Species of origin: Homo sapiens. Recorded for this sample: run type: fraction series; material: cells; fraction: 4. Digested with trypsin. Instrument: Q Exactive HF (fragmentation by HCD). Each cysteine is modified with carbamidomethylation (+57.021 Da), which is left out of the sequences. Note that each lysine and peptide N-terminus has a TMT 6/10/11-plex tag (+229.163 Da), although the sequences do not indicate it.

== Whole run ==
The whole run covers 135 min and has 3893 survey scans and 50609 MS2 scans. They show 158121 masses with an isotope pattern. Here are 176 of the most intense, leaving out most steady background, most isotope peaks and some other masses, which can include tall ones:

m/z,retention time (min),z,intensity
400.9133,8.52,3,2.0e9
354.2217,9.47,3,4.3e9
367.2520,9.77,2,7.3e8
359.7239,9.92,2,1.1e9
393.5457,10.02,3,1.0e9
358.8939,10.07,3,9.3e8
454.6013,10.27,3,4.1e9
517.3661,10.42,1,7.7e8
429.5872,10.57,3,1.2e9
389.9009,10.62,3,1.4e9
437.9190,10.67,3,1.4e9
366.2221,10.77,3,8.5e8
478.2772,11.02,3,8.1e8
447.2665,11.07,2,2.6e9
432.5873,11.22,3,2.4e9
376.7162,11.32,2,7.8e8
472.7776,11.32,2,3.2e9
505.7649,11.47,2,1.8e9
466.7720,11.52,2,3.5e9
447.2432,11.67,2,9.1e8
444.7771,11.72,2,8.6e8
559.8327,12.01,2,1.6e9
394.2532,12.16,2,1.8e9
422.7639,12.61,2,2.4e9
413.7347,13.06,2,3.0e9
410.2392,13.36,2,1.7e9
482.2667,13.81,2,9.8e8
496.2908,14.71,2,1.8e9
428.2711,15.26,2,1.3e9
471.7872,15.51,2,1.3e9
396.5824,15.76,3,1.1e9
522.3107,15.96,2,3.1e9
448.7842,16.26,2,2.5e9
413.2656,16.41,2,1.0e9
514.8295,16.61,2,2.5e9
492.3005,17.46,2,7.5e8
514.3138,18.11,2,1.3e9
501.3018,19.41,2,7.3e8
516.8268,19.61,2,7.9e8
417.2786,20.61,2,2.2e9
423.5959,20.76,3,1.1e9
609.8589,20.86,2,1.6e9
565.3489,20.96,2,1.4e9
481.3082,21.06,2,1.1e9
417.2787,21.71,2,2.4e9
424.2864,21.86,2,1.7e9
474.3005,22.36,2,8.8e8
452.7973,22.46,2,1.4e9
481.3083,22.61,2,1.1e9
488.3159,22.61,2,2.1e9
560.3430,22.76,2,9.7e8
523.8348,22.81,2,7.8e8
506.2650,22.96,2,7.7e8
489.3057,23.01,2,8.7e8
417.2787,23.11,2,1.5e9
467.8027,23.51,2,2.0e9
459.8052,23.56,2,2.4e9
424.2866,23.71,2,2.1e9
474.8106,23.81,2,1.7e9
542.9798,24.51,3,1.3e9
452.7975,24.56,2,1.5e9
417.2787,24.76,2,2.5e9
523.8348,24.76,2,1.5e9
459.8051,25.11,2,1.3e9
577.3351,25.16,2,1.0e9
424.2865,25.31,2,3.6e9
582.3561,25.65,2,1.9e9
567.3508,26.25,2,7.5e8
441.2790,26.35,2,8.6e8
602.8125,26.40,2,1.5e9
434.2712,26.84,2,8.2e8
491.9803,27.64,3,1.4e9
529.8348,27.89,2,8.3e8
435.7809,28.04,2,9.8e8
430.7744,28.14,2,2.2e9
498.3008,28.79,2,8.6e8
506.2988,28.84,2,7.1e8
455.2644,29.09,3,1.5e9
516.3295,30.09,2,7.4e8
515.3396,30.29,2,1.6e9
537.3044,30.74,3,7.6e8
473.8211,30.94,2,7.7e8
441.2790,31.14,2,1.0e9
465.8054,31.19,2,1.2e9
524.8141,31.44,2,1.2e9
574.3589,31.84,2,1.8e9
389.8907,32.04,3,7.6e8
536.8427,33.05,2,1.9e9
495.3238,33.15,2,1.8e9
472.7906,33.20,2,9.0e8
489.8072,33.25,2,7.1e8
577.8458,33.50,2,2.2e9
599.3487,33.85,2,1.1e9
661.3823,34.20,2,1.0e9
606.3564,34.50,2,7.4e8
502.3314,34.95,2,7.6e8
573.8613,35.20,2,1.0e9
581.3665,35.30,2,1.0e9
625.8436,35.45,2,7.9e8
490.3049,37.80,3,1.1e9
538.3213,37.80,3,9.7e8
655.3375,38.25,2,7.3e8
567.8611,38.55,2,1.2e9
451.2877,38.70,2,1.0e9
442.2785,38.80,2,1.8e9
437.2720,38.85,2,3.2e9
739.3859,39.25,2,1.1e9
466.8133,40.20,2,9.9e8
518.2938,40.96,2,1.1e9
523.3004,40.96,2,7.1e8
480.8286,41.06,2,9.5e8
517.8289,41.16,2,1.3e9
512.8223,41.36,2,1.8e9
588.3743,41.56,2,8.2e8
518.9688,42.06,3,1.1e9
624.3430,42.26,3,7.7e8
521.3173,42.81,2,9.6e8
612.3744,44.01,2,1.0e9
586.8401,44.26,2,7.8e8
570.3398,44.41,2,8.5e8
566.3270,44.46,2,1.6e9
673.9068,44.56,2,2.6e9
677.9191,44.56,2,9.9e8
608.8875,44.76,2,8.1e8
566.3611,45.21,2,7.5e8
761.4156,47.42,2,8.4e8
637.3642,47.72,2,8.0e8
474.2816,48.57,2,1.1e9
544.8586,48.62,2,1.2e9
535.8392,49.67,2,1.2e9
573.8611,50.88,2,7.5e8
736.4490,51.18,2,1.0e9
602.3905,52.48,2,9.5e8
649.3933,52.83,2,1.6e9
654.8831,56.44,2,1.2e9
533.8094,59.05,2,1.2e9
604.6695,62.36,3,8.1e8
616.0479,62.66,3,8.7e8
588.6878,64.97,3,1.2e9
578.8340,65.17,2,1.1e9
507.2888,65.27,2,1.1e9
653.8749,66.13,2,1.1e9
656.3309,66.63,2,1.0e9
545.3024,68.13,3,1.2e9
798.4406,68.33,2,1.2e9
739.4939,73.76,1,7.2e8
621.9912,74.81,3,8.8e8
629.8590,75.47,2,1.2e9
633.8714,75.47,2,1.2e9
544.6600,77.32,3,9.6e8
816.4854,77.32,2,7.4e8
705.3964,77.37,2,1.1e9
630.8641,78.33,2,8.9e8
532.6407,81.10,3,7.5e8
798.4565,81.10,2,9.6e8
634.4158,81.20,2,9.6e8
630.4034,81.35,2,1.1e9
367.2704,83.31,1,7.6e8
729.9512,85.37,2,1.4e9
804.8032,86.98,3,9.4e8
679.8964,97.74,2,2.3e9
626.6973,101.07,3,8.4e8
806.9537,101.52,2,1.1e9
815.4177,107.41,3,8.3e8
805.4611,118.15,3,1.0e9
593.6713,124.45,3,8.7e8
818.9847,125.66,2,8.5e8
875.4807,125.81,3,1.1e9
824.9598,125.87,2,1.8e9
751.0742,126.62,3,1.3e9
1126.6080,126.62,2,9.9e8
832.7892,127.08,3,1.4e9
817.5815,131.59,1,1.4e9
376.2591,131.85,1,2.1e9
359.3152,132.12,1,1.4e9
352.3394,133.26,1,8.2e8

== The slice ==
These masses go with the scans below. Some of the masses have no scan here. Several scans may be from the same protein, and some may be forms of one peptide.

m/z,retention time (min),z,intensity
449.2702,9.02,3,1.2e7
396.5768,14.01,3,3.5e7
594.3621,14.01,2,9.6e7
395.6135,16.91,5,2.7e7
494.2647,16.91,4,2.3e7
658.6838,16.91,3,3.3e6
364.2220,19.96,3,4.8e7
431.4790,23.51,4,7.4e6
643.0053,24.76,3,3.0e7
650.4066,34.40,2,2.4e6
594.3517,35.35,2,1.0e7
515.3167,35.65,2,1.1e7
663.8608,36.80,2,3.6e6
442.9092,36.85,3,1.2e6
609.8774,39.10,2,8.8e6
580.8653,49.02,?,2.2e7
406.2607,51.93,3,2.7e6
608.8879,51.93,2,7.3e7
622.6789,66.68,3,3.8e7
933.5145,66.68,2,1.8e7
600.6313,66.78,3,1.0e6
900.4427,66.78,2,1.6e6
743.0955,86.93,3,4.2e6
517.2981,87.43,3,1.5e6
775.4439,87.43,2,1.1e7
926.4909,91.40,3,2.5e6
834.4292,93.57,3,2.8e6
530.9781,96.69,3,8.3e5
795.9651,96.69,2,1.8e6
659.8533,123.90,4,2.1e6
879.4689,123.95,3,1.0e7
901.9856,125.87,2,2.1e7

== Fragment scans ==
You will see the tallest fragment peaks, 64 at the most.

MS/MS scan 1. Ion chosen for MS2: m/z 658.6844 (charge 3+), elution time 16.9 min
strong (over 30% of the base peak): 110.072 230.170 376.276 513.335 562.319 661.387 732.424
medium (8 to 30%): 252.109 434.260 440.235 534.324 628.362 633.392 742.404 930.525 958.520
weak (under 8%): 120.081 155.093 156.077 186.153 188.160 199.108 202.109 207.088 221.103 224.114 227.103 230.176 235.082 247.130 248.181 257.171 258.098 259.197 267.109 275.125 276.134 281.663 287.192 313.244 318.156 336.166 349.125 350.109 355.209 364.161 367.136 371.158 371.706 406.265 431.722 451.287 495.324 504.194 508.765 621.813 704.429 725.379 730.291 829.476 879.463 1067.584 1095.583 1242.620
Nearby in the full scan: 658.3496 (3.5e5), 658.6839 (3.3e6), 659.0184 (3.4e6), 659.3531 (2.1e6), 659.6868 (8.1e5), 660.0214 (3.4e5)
Annotation: y1 +K (376.276) | y2 +H (513.335) | y2^2 (257.171) | y3 +D (628.362) | y4 +N (742.404) | y4^2 (371.706) | y5 +H (879.463) | y5^2 (440.235) | y6^2 +H (508.765) | y8 +PE (1242.620) | y8^2 (621.813) | b1 +G (287.192) | b2 +F (434.260) | b3 +Q (562.319) | b4 +V (661.387) | b5 +A (732.424) | b6 +P (829.476) | b7 +E (958.520) | b8 +H (1095.583) | y2-H2O (495.324) | y4-NH3 (725.379) | y5-NH3^2 (431.722) | a1 (259.197) | a2 (406.265) | a3 (534.324) | a4 (633.392) | a5 (704.429) | a7 (930.525) | a8 (1067.584) | int PE-CO (199.108) | int HN-CO (224.114) | int PE (227.103) | int HH-CO (247.130) | int HN (252.109) | int EH (267.109) | int HH (275.125) | int FQ (276.134) | int PEH (364.161) | int HND (367.136) | int HHND (504.194) | int PEHHND (730.291) | imm H (110.072) | imm F (120.081) | whole tag (230.170)
Match: GFQVAPEHHNDHK 99%

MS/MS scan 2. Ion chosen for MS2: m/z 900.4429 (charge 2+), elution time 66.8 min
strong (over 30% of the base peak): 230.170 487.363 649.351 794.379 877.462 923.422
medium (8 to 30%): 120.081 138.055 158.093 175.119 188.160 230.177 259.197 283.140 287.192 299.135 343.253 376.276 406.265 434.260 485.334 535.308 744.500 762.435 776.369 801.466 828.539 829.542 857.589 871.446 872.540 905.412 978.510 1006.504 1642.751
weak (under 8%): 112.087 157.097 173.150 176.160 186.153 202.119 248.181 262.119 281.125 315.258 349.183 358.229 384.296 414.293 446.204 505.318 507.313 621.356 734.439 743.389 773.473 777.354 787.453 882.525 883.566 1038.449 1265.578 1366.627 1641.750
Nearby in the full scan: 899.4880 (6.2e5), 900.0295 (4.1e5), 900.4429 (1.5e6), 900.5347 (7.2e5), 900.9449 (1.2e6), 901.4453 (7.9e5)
Annotation: y1 +R (175.119) | y3 +SS (349.183) | y7 (794.379) | y8 +E (923.422) | y9 +D (1038.449) | y11 +NL (1265.578) | y12 +T (1366.627) | b1 +G (287.192) | b2 +F (434.260) | b3 +T (535.308) | b4 +N (649.351) | b5 +L (762.435) | b6 +D (877.462) | b7 +E (1006.504) | y1-NH3 (158.093) | y7-H2O (776.369) | y7-NH3 (777.354) | y8-H2O (905.412) | a1 (259.197) | a2 (406.265) | a3 (507.313) | a4 (621.356) | a5 (734.439) | a7 (978.510) | int NF (262.119) | int PSN-H2O (281.125) | int PSN (299.135) | int PSNF (446.204) | imm R-NH3 (112.087) | imm F (120.081) | whole tag (230.170)
Match: GFTNLDEPSNFSSR 99%

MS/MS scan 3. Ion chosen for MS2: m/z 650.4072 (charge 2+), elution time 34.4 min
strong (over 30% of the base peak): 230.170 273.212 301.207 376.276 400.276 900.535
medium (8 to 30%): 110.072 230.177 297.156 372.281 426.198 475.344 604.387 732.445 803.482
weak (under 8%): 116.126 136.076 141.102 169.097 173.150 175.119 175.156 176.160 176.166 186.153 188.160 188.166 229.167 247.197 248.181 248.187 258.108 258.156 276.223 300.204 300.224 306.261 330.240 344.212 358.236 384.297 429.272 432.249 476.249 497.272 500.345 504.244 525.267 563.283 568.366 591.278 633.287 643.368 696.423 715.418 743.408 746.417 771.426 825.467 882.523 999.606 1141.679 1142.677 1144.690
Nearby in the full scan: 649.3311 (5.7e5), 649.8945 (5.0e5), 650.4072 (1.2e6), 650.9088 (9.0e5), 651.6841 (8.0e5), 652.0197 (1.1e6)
Annotation: y1 +K (376.276) | y2 +V (475.344) | y3 +E (604.387) | y4 +Q (732.445) | y5 +A (803.482) | y6 +P (900.535) | y7 +V (999.606) | b1 +A (301.207) | b2 +V (400.276) | b4 +PA (568.366) | b5 +Q (696.423) | b6 +E (825.467) | y4-NH3 (715.418) | y6-H2O (882.523) | a1 (273.212) | a2 (372.281) | int PA-CO (141.102) | int PA (169.097) | int QE (258.108) | int PAQ (297.156) | int PAQE (426.198) | int PAQEV (525.267) | whole tag (230.170)
Match: AVPAQEVK 99%

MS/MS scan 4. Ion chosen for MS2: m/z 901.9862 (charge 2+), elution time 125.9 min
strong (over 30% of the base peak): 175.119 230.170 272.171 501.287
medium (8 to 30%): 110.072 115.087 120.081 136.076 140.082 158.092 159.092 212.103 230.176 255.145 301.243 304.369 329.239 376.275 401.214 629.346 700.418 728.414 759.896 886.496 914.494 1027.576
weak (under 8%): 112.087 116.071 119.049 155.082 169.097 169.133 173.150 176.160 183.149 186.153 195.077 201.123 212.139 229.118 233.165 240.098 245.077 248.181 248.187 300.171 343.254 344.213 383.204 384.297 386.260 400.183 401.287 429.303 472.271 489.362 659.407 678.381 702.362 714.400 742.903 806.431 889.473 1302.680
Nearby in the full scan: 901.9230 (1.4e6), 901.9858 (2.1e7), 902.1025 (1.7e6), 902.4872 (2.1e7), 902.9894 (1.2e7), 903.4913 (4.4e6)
Annotation: y1 +R (175.119) | y2 +P (272.171) | y3 +E (401.214) | y7 (889.473) | y10 +QVW (1302.680) | b1 +V (329.239) | b2 +G (386.260) | b3 +D (501.287) | b4 +Q (629.346) | b5 +V (728.414) | b6 +W (914.494) | b7 +L (1027.576) | y1-NH3 (158.092) | y2-NH3 (255.145) | y3-H2O (383.204) | a1 (301.243) | a5 (700.418) | a6 (886.496) | int ID-CO (201.123) | int ID (229.118) | int DE (245.077) | int WL (300.171) | int GDQV (400.183) | imm R-NH3 (112.087) | imm F (120.081) | imm W (159.092) | whole tag (230.170)
Match: VGDQVWLFIDEPR 99%

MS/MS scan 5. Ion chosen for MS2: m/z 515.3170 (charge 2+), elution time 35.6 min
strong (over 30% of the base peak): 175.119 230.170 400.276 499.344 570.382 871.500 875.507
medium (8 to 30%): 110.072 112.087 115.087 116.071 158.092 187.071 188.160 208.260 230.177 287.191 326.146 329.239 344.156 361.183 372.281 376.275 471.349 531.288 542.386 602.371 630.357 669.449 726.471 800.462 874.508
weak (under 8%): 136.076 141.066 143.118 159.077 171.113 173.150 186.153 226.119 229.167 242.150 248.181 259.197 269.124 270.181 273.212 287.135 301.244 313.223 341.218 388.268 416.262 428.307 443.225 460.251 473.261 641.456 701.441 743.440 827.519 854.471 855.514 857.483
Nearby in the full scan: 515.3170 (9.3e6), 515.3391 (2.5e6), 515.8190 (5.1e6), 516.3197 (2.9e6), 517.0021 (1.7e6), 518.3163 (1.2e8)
Annotation: y1 +R (175.119) | y3 +GE (361.183) | y4 +V (460.251) | y5 +A (531.288) | y6 +V (630.357) | y7 +L (743.440) | b1 +G (287.191) | b2 +L (400.276) | b3 +V (499.344) | b4 +A (570.382) | b5 +V (669.449) | b6 +G (726.471) | b7 +E (855.514) | y1-NH3 (158.092) | y2-NH3 (287.135) | y3-NH3 (344.156) | y4-NH3 (443.225) | a1 (259.197) | a2 (372.281) | a3 (471.349) | a4 (542.386) | a5 (641.456) | a7 (827.519) | int VA-CO (143.118) | int GE-CO (159.077) | int VA (171.113) | int GE (187.071) | int VAV (270.181) | imm R-NH3 (112.087) | whole tag (230.170)
Match: GLVAVGER 99%

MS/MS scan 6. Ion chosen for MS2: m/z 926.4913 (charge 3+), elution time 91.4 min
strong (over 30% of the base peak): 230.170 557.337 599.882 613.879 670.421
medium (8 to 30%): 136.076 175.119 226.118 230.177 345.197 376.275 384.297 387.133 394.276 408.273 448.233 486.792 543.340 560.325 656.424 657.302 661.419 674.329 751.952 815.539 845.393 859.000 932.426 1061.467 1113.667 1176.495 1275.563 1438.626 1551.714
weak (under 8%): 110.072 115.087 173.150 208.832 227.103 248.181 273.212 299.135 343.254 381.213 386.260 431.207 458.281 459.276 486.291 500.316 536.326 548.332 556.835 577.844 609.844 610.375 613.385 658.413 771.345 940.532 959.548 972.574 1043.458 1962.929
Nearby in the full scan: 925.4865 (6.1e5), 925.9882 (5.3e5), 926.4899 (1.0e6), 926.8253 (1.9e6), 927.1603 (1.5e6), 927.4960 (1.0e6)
Annotation: y1 +R (175.119) | y3 +CL (448.233) | y5 +PE (674.329) | y7 +GN (845.393) | y8 +S (932.426) | y9 +E (1061.467) | y10 +D (1176.495) | y11 +V (1275.563) | y12 +Y (1438.626) | y13 +L (1551.714) | y17 (1962.929) | b1 +D (345.197) | b2 +L (458.281) | b3 +K (815.539) | b3^2 (408.273) | b5^2 +PS (500.316) | b6 +N (1113.667) | b6^2 (557.337) | b7^2 +I (613.879) | b8^2 +L (670.421) | b9^2 +Y (751.952) | b11^2 +VD (859.000) | y3-NH3 (431.207) | y5-NH3 (657.302) | y6-NH3 (771.345) | y9-H2O (1043.458) | b6-H2O^2 (548.332) | b8-H2O^2 (661.419) | int PE (227.103) | int PSN (299.135) | int PEC (387.133) | imm Y (136.076) | whole tag (230.170)
Match: DLKPSNILYVDESGNPECLR 99%

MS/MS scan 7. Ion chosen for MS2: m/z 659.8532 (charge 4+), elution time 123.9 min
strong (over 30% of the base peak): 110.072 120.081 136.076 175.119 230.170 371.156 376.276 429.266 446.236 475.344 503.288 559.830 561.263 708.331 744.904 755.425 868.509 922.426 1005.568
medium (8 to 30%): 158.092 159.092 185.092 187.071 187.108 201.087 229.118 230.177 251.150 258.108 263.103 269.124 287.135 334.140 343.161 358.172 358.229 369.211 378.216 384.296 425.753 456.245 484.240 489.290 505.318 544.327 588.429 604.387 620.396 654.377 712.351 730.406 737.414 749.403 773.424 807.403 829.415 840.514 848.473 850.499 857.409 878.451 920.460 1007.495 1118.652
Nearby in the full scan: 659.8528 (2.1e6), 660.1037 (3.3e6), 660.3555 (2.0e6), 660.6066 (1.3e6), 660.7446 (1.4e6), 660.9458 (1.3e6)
Annotation: y1 +R (175.119) | y4 +AAE (446.236) | y5 +D (561.263) | y6 +F (708.331) | y7 +V (807.403) | y8 +D (922.426) | b1 +Q (358.229) | b2 +A (429.266) | b4 +PQ (654.377) | b5 +T (755.425) | b6 +I (868.509) | b7 +H (1005.568) | b7^2 (503.288) | b8 +L (1118.652) | b8^2 (559.830) | b12^2 (744.904) | y1-NH3 (158.092) | y2-NH3 (287.135) | y3-NH3 (358.172) | b5-H2O (737.414) | b6-H2O (850.499) | a6 (840.514) | int PS (185.092) | int GE (187.071) | int AE (201.087) | int LD (229.118) | int IH (251.150) | int DAA (258.108) | int FD (263.103) | int FDA (334.140) | int PSGE (371.156) | int PSGEI (484.240) | imm H (110.072) | imm F (120.081) | whole tag (230.170)
Match: QAPQTIHLPSGEILDVFDAAER 99%

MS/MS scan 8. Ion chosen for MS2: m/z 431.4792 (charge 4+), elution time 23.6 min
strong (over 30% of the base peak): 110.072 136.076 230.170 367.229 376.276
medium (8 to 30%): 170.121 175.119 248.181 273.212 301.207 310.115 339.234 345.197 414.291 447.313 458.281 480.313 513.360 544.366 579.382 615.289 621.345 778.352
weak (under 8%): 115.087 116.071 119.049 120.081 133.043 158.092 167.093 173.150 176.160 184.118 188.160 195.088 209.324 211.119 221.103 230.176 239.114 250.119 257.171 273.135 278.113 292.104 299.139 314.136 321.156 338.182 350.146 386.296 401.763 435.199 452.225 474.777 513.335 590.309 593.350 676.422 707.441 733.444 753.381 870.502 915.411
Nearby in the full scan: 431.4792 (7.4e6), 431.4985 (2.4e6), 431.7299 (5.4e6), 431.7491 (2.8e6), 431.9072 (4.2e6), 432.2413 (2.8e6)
Annotation: y1 +R (175.119) | y2 +Y (338.182) | y3 +N (452.225) | y4 +Y (615.289) | y5 +Y (778.352) | y6 +H (915.411) | b1 +H (367.229) | b1^2 (184.118) | b2 +L (480.313) | b3 +V (579.382) | b4 +Q (707.441) | y1-NH3 (158.092) | y2-NH3 (321.156) | y3-NH3 (435.199) | a1 (339.234) | int TH-CO (211.119) | int TH-H2O (221.103) | int TH (239.114) | int YN-CO (250.119) | int YN (278.113) | imm H (110.072) | imm Y (136.076) | whole tag (230.170)
Match: HLVQTHYYNYR 99%

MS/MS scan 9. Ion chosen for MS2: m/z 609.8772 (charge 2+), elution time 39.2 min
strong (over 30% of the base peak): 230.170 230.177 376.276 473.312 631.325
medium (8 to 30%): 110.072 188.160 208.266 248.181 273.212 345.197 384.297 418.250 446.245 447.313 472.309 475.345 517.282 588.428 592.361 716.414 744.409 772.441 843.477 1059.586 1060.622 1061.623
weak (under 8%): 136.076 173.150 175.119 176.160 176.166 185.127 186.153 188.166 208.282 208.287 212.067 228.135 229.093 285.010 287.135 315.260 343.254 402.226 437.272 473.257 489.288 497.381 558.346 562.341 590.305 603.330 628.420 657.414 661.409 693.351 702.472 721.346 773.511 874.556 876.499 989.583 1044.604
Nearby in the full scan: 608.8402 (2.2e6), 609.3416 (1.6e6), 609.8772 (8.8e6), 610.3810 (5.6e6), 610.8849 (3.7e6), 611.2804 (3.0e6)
Annotation: y1 +K (376.276) | y2 +V (475.345) | y3 +L (588.428) | y4 +N (702.472) | y5 +A (773.511) | y6 +T (874.556) | b1 +D (345.197) | b2 +T (446.245) | b3 +A (517.282) | b4 +N (631.325) | b5 +L (744.409) | b6 +V (843.477) | a2 (418.250) | a3 (489.288) | a4 (603.330) | a5 (716.414) | int TAN (287.135) | whole tag (230.170)
Match: DTANLVK 99%

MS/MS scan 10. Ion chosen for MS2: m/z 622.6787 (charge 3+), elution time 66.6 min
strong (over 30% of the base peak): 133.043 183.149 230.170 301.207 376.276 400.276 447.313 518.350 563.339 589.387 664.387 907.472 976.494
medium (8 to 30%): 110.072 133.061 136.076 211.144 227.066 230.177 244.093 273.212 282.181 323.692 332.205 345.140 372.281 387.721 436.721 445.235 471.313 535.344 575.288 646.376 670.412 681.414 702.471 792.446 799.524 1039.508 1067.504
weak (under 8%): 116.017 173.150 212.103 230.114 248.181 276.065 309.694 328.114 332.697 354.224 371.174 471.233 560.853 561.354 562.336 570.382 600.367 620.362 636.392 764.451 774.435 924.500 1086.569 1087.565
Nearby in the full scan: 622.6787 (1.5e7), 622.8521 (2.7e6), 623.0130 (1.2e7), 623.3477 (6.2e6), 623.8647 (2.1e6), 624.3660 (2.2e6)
Annotation: y1 +K (376.276) | y2 +A (447.313) | y3 +A (518.350) | y4 +A (589.387) | y5 +L (702.471) | y6 +P (799.524) | b1 +A (301.207) | b2 +V (400.276) | b3 +Y (563.339) | b4 +T (664.387) | b5 +Q (792.446) | b6 +D (907.472) | b7 +C (1067.504) | b4-H2O (646.376) | b5-H2O (774.435) | a1 (273.212) | a2 (372.281) | a3 (535.344) | a4 (636.392) | a5 (764.451) | a7 (1039.508) | int PL-CO (183.149) | int PL (211.144) | int TQ-H2O (212.103) | int TQ (230.114) | int QD (244.093) | int DC (276.065) | int PLA (282.181) | int TQD (345.140) | int CPL (371.174) | imm C(cam) (133.043) | imm Y (136.076) | whole tag (230.170)
Match: AVYTQDCPLAAAK 99%

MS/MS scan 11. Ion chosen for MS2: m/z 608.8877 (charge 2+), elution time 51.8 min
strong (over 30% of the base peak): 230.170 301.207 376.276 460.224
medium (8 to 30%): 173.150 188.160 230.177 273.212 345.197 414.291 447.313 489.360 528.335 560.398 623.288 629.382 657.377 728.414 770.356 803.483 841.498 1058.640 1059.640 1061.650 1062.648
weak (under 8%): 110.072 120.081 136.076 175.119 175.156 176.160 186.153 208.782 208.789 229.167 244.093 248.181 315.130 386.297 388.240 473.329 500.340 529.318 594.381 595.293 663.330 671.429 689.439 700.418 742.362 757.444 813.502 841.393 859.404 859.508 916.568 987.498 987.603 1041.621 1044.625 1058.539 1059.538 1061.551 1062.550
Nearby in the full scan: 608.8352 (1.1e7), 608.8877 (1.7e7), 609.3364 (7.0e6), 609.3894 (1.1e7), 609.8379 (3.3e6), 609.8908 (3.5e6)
Annotation: y1 +K (376.276) | y2 +L (489.360) | y3 +A (560.398) | y4 +E (689.439) | y5 +N (803.483) | y6 +L (916.568) | b1 +A (301.207) | b2 +L (414.291) | b3 +N (528.335) | b4 +E (657.377) | b5 +A (728.414) | b6 +L (841.498) | y4-H2O (671.429) | a1 (273.212) | a2 (386.297) | a3 (500.340) | a4 (629.382) | a5 (700.418) | a6 (813.502) | int NE (244.093) | int NEA (315.130) | whole tag (230.170)
Match: ALNEALK 99%

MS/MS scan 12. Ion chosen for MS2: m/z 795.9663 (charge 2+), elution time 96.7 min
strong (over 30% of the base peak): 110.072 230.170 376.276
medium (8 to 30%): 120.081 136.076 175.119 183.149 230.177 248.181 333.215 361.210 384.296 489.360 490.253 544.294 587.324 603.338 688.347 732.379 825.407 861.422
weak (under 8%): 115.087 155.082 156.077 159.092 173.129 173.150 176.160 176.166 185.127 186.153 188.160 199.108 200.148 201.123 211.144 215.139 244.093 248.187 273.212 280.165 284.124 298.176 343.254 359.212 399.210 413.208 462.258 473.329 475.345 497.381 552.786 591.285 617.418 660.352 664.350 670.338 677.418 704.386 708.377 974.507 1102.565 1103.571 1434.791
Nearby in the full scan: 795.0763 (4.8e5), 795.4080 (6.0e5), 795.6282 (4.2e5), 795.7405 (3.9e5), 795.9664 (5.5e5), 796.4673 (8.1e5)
Annotation: y1 +K (376.276) | y2 +L (489.360) | y3 +Q (617.418) | b1 +M (361.210) | b2 +E (490.253) | b3 +L (603.338) | b4 +Q(deam) (732.379) | b5 +E (861.422) | b6 +I (974.507) | b7 +Q (1102.565) | a1 (333.215) | a2 (462.258) | a4 (704.386) | whole tag (230.170) | b7+i (1103.571)
Match: MELQ(deam)EIQLK 90%; else MEIQ(deam)EIQLK 10%
Leucine and isoleucine cannot be told apart here.

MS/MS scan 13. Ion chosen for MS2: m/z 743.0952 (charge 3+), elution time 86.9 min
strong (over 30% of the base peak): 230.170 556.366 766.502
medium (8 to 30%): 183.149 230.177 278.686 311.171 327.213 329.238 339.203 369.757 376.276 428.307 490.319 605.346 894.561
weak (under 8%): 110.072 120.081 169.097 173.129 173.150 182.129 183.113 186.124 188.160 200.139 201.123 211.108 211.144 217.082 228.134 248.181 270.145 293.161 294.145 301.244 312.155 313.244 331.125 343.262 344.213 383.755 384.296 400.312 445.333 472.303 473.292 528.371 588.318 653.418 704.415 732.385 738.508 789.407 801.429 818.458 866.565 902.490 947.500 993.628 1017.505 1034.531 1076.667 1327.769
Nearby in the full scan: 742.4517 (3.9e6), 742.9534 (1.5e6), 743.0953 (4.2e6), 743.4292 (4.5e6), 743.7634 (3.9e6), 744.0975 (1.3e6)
Annotation: y1 +K (376.276) | y2 +N (490.319) | y3 +D (605.346) | y4 +V (704.415) | y5 +N (818.458) | y6 +E (947.500) | y7 +S (1034.531) | b1 +V (329.238) | b2 +V (428.307) | b3 +Q (556.366) | b4 +P (653.418) | b5 +I (766.502) | b6 +Q (894.561) | b7 +V (993.628) | y2-NH3 (473.292) | y3-NH3 (588.318) | y5-NH3 (801.429) | y7-NH3 (1017.505) | b8-H2O (1076.667) | a1 (301.244) | a2 (400.312) | a3 (528.371) | a5 (738.508) | a6 (866.565) | int VT-CO (173.129) | int VT-H2O (183.113) | int PI-CO (183.149) | int VQ-CO (200.139) | int VT (201.123) | int PI (211.144) | int SE (217.082) | int VQ (228.134) | int SEN (331.125) | int QPI (339.203) | whole tag (230.170)
Match: VVQPIQVTVSENVDNK 99%

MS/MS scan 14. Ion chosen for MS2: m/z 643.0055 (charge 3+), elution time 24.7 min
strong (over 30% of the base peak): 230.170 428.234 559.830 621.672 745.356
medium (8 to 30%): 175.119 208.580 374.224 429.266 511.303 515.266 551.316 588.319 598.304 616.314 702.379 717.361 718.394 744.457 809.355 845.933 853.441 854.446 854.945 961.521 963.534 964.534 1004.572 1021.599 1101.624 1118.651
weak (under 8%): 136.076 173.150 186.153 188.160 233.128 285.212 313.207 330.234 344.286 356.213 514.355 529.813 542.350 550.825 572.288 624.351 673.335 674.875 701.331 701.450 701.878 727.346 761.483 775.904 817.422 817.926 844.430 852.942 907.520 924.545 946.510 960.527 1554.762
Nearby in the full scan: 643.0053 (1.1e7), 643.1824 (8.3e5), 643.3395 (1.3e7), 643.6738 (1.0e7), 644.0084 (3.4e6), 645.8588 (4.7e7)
Annotation: none
Match: none found

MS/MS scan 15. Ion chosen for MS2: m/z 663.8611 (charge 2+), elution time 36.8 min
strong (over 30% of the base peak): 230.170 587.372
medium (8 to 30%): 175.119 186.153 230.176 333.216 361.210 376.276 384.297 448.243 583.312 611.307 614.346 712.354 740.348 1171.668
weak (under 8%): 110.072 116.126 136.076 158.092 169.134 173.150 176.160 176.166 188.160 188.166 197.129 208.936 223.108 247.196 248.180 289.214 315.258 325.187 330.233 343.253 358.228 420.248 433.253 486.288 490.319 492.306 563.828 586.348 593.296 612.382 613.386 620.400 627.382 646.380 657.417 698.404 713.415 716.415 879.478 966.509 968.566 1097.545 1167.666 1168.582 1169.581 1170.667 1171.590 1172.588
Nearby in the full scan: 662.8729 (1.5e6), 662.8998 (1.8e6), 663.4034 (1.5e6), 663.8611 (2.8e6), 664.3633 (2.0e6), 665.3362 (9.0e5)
Annotation: y1 +K (376.276) | y2 +N (490.319) | y3 +P (587.372) | y4 +E (716.415) | y5 +Y (879.478) | y6 +S (966.509) | b1 +M (361.210) | b2 +S (448.243) | b3 +Y (611.307) | b4 +E (740.348) | y4-H2O (698.404) | b3-H2O (593.296) | a1 (333.216) | a2 (420.248) | a3 (583.312) | a4 (712.354) | imm Y (136.076) | whole tag (230.170)
Match: MSYEPNK 99%

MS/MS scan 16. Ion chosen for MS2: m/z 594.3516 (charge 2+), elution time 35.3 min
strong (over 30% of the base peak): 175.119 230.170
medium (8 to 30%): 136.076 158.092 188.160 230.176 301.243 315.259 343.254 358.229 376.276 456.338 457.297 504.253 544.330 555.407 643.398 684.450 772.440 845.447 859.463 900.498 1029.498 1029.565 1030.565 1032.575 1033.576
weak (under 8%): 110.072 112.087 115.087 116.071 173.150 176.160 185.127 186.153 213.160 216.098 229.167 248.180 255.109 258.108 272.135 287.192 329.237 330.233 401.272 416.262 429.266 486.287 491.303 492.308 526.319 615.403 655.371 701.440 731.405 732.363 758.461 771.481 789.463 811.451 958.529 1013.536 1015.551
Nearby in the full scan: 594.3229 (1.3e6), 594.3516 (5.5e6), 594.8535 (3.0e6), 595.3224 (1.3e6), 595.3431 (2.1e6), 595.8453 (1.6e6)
Annotation: y1 +R (175.119) | y4 +SQN (504.253) | y6 +VE (732.363) | y7 +L (845.447) | b1 +I (343.254) | b2 +L (456.338) | b3 +V (555.407) | b4 +E (684.450) | b5 +S (771.481) | y1-NH3 (158.092) | y2-NH3 (272.135) | a1 (315.259) | imm R-NH3 (112.087) | whole tag (230.170)
Match: ILVESQNR 90%

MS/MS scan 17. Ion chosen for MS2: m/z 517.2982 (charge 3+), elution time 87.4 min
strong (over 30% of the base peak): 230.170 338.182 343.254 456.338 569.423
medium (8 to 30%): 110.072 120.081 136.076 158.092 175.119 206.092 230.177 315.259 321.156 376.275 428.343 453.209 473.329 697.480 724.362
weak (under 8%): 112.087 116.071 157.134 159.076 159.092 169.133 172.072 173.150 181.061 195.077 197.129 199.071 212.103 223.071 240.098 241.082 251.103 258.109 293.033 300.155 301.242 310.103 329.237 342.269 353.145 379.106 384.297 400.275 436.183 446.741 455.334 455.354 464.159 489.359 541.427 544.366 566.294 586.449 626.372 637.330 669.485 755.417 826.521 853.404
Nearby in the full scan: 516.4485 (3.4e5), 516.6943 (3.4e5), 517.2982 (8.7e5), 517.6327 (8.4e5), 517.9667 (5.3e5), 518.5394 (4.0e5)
Annotation: y1 +R (175.119) | y2 +Y (338.182) | y3 +D (453.209) | y4 +L (566.294) | y5 +A (637.330) | y6 +S (724.362) | y7 +E (853.404) | b1 +I (343.254) | b2 +I (456.338) | b3 +I (569.423) | b4 +Q (697.480) | b5 +E (826.521) | y1-NH3 (158.092) | y2-NH3 (321.156) | y3-NH3 (436.183) | a1 (315.259) | a2 (428.343) | a3 (541.427) | a4 (669.485) | int SA (159.076) | int QE-H2O (240.098) | int QE (258.109) | int ALD (300.155) | imm R-NH3 (112.087) | imm Y (136.076) | whole tag (230.170)
Match: IIIQESALDYR 99%

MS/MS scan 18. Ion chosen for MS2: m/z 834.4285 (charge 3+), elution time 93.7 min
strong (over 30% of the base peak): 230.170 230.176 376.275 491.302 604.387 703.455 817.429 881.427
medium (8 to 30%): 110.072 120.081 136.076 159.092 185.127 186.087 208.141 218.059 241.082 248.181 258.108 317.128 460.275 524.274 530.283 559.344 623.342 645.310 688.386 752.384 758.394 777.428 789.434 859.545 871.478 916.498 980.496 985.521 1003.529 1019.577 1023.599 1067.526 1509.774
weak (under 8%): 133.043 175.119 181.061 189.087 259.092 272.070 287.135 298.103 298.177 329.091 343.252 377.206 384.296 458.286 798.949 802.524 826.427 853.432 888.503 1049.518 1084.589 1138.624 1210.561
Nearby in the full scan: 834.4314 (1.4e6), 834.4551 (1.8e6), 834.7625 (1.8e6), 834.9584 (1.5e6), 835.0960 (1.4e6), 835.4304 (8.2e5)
Annotation: y1 +K (376.275) | y2 +D (491.302) | y3 +L (604.387) | y4 +V (703.455) | y5 +V (802.524) | y6 +G (859.545) | y7 +C (1019.577) | b1 +M(ox) (377.206) | b2 +F (524.274) | b3 +V (623.342) | b4 +E (752.384) | b5 +E (881.427) | b6 +V (980.496) | b7 +S (1067.526) | b2-CH4SO (460.275) | b3-CH4SO (559.344) | b4-CH4SO (688.386) | b5-CH4SO (817.429) | b6-CH4SO (916.498) | b7-CH4SO (1003.529) | b7-H2O (1049.518) | a5 (853.432) | int GQ (186.087) | int ST (189.087) | int CG (218.059) | int EE-H2O (241.082) | int QE (258.108) | int EE (259.092) | int TGQ (287.135) | int CGV (317.128) | imm F (120.081) | imm C(cam) (133.043) | whole tag (230.170)
Match: M(ox)FVEEVSTGQECGVVLDK 99%

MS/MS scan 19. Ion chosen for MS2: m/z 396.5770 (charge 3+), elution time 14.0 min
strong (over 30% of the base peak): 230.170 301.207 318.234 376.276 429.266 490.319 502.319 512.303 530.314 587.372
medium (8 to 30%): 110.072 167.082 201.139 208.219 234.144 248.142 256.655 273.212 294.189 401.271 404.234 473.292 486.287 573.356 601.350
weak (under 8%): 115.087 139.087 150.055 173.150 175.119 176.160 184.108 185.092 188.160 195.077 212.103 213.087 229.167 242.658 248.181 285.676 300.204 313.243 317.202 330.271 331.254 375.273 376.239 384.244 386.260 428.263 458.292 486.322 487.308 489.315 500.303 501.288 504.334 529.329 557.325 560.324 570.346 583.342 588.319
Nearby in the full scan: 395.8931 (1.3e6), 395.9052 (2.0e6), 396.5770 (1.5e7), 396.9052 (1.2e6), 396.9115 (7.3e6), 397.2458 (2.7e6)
Annotation: y1 +K (376.276) | y2 +N (490.319) | y3 +P (587.372) | y3^2 (294.189) | b1 +A (301.207) | b2 +Q (429.266) | b3 +T (530.314) | b4 +A (601.350) | y2-NH3 (473.292) | y3-NH3 (570.346) | y3-NH3^2 (285.676) | b3-H2O (512.303) | b4-H2O (583.342) | a1 (273.212) | a2 (401.271) | a3 (502.319) | a4 (573.356) | int PN-CO (184.108) | int PN (212.103) | whole tag (230.170)
Match: AQTAPNK 99%

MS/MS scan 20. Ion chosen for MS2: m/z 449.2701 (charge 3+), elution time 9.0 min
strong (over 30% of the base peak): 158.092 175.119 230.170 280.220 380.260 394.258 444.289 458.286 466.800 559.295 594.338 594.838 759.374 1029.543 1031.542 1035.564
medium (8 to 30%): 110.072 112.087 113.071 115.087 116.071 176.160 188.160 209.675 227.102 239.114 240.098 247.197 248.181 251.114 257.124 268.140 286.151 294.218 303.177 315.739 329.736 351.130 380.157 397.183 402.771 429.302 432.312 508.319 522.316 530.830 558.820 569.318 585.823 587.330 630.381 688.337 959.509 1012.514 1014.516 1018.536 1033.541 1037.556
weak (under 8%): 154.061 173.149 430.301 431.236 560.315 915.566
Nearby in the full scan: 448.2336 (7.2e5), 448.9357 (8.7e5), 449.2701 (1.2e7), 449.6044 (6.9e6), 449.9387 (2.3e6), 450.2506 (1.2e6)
Annotation: y1 +R (175.119) | y2 +Q (303.177) | y3 +Q (431.236) | y4 +Q (559.295) | y5 +E (688.337) | y6 +A (759.374) | b1^2 +K (294.218) | b2^2 +A (329.736) | b3^2 +E (394.258) | b4 +Q (915.566) | b4^2 (458.286) | b5^2 +Q (522.316) | y1-NH3 (158.092) | y2-NH3 (286.151) | imm R-NH3 (112.087) | whole tag (230.170)
Match: KAEQQQR 99%

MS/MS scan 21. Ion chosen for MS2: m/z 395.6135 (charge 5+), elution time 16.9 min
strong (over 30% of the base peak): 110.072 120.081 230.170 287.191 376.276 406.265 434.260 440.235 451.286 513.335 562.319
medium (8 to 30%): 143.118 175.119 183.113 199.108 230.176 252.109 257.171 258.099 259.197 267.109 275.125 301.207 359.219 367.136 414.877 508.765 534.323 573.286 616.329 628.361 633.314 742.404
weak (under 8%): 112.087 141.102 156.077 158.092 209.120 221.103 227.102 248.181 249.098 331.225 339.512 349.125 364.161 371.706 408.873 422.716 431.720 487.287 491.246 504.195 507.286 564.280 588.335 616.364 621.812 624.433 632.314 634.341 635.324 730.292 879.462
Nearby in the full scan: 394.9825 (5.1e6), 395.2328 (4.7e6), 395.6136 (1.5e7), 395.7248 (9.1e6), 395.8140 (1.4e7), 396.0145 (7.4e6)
Same neutral mass as scan 1, at another charge and at about the same time. Shared peaks include scan 1's y2^2, y3, y4, y4^2, y5, y5^2, y6^2 and y8^2.
Annotation: y1 +K (376.276) | y2 +H (513.335) | y2^2 (257.171) | y3 +D (628.361) | y4 +N (742.404) | y4^2 (371.706) | y5 +H (879.462) | y5^2 (440.235) | y6^2 +H (508.765) | y6^3 (339.512) | y7^2 +E (573.286) | y8^2 +P (621.812) | y8^3 (414.877) | b1 +G (287.191) | b2 +F (434.260) | b3 +Q (562.319) | y5-NH3^2 (431.720) | y7-H2O^2 (564.280) | a1 (259.197) | a2 (406.265) | a3 (534.323) | int PE-CO (199.108) | int PE (227.102) | int EH-H2O (249.098) | int HN (252.109) | int EH (267.109) | int HH (275.125) | int PEH (364.161) | int HND (367.136) | int HHND (504.195) | int PEHHND (730.292) | imm H (110.072) | imm F (120.081) | whole tag (230.170)
Match: GFQVAPEHHNDHK 99%

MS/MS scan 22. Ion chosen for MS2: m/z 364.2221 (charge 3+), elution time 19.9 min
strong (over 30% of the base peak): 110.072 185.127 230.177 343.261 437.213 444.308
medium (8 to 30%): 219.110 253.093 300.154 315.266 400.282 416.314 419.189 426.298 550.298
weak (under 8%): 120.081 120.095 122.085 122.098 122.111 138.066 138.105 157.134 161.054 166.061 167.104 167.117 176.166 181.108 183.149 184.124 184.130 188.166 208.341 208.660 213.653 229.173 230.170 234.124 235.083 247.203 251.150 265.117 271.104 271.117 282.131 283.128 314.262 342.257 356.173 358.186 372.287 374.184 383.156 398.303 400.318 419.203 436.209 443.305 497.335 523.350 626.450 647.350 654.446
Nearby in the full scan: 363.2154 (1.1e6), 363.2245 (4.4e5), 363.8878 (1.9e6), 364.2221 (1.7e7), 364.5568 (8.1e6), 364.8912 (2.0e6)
Annotation: y3 +DFR (437.213) | y3^2 (219.110) | y5 +LP (647.350) | b1 +I (343.261) | b2 +T (444.308) | b4 +LP (654.446) | y3-H2O (419.203) | b2-H2O (426.298) | a2 (416.314) | a4 (626.450) | imm F (120.081) | whole tag (230.170)
Match: ITLPDFR 15%; else ITPLDFR 10%; else none of these 75%
The peaks leave doubt about the order of one residue pair.

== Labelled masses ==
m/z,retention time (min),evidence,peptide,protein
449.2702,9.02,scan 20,KAEQQQR,ARID1A
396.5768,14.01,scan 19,AQTAPNK,AARS1
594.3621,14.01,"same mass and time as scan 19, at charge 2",AQTAPNK,AARS1
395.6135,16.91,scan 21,GFQVAPEHHNDHK,ACO1
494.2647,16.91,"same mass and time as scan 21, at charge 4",GFQVAPEHHNDHK,ACO1
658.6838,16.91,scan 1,GFQVAPEHHNDHK,ACO1
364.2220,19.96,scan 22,ITLPDFR (only a guess),"APOB, if the peptide is right"
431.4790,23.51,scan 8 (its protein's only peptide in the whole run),HLVQTHYYNYR,RPP40 (rests on one peptide)
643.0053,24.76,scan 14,unlabelled,-
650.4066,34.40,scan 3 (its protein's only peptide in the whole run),AVPAQEVK,NCOA6 (rests on one peptide)
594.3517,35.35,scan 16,ILVESQNR,LRP2
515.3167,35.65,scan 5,GLVAVGER,SON
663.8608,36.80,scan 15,MSYEPNK,ARID1A
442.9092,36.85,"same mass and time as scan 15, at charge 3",MSYEPNK,ARID1A
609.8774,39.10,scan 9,DTANLVK,LRP2
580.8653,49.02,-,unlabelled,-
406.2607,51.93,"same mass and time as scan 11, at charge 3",ALNEALK,AARS1
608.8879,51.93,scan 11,ALNEALK,AARS1
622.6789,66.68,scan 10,AVYTQDCPLAAAK,AARS1
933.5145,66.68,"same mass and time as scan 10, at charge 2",AVYTQDCPLAAAK,AARS1
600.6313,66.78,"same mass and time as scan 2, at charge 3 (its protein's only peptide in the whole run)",GFTNLDEPSNFSSR,MICAL2 (rests on one peptide)
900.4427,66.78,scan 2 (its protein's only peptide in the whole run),GFTNLDEPSNFSSR,MICAL2 (rests on one peptide)
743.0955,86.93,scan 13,VVQPIQVTVSENVDNK,LRP2
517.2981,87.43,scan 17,IIIQESALDYR,GLG1
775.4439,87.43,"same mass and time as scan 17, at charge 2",IIIQESALDYR,GLG1
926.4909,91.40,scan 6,DLKPSNILYVDESGNPECLR,RPS6KA1
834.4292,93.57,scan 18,M(ox)FVEEVSTGQECGVVLDK,AARS1
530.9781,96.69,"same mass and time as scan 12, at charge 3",MELQ(deam)EIQLK,TPM3 (or a close relative)
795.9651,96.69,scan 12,MELQ(deam)EIQLK,TPM3 (or a close relative)
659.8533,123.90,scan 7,QAPQTIHLPSGEILDVFDAAER,ACO1
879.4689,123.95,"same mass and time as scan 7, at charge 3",QAPQTIHLPSGEILDVFDAAER,ACO1
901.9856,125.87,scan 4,VGDQVWLFIDEPR,AARS1

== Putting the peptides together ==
- Scans 1, 7 and 21: 2 peptides of Cytoplasmic aconitate hydratase (ACO1, P21399). These scans cover residues 401-413 and 737-758 of its 889 residues.
- Scans 4, 10, 11, 18 and 19: 5 peptides of Alanine--tRNA ligase, cytoplasmic (AARS1, P49588). These scans cover residues 514-531, 585-597, 665-677, 783-789 and 870-876 of its 968 residues.
- Scans 9, 13 and 16: 3 peptides of Low-density lipoprotein receptor-related protein 2 (LRP2, P98164). These scans cover residues 416-423, 4535-4550 and 4644-4650 of its 4655 residues.
- Scans 15 and 20: 2 peptides of AT-rich interactive domain-containing protein 1A (ARID1A, O14497). These scans cover residues 26-32 and 1224-1230 of its 2285 residues.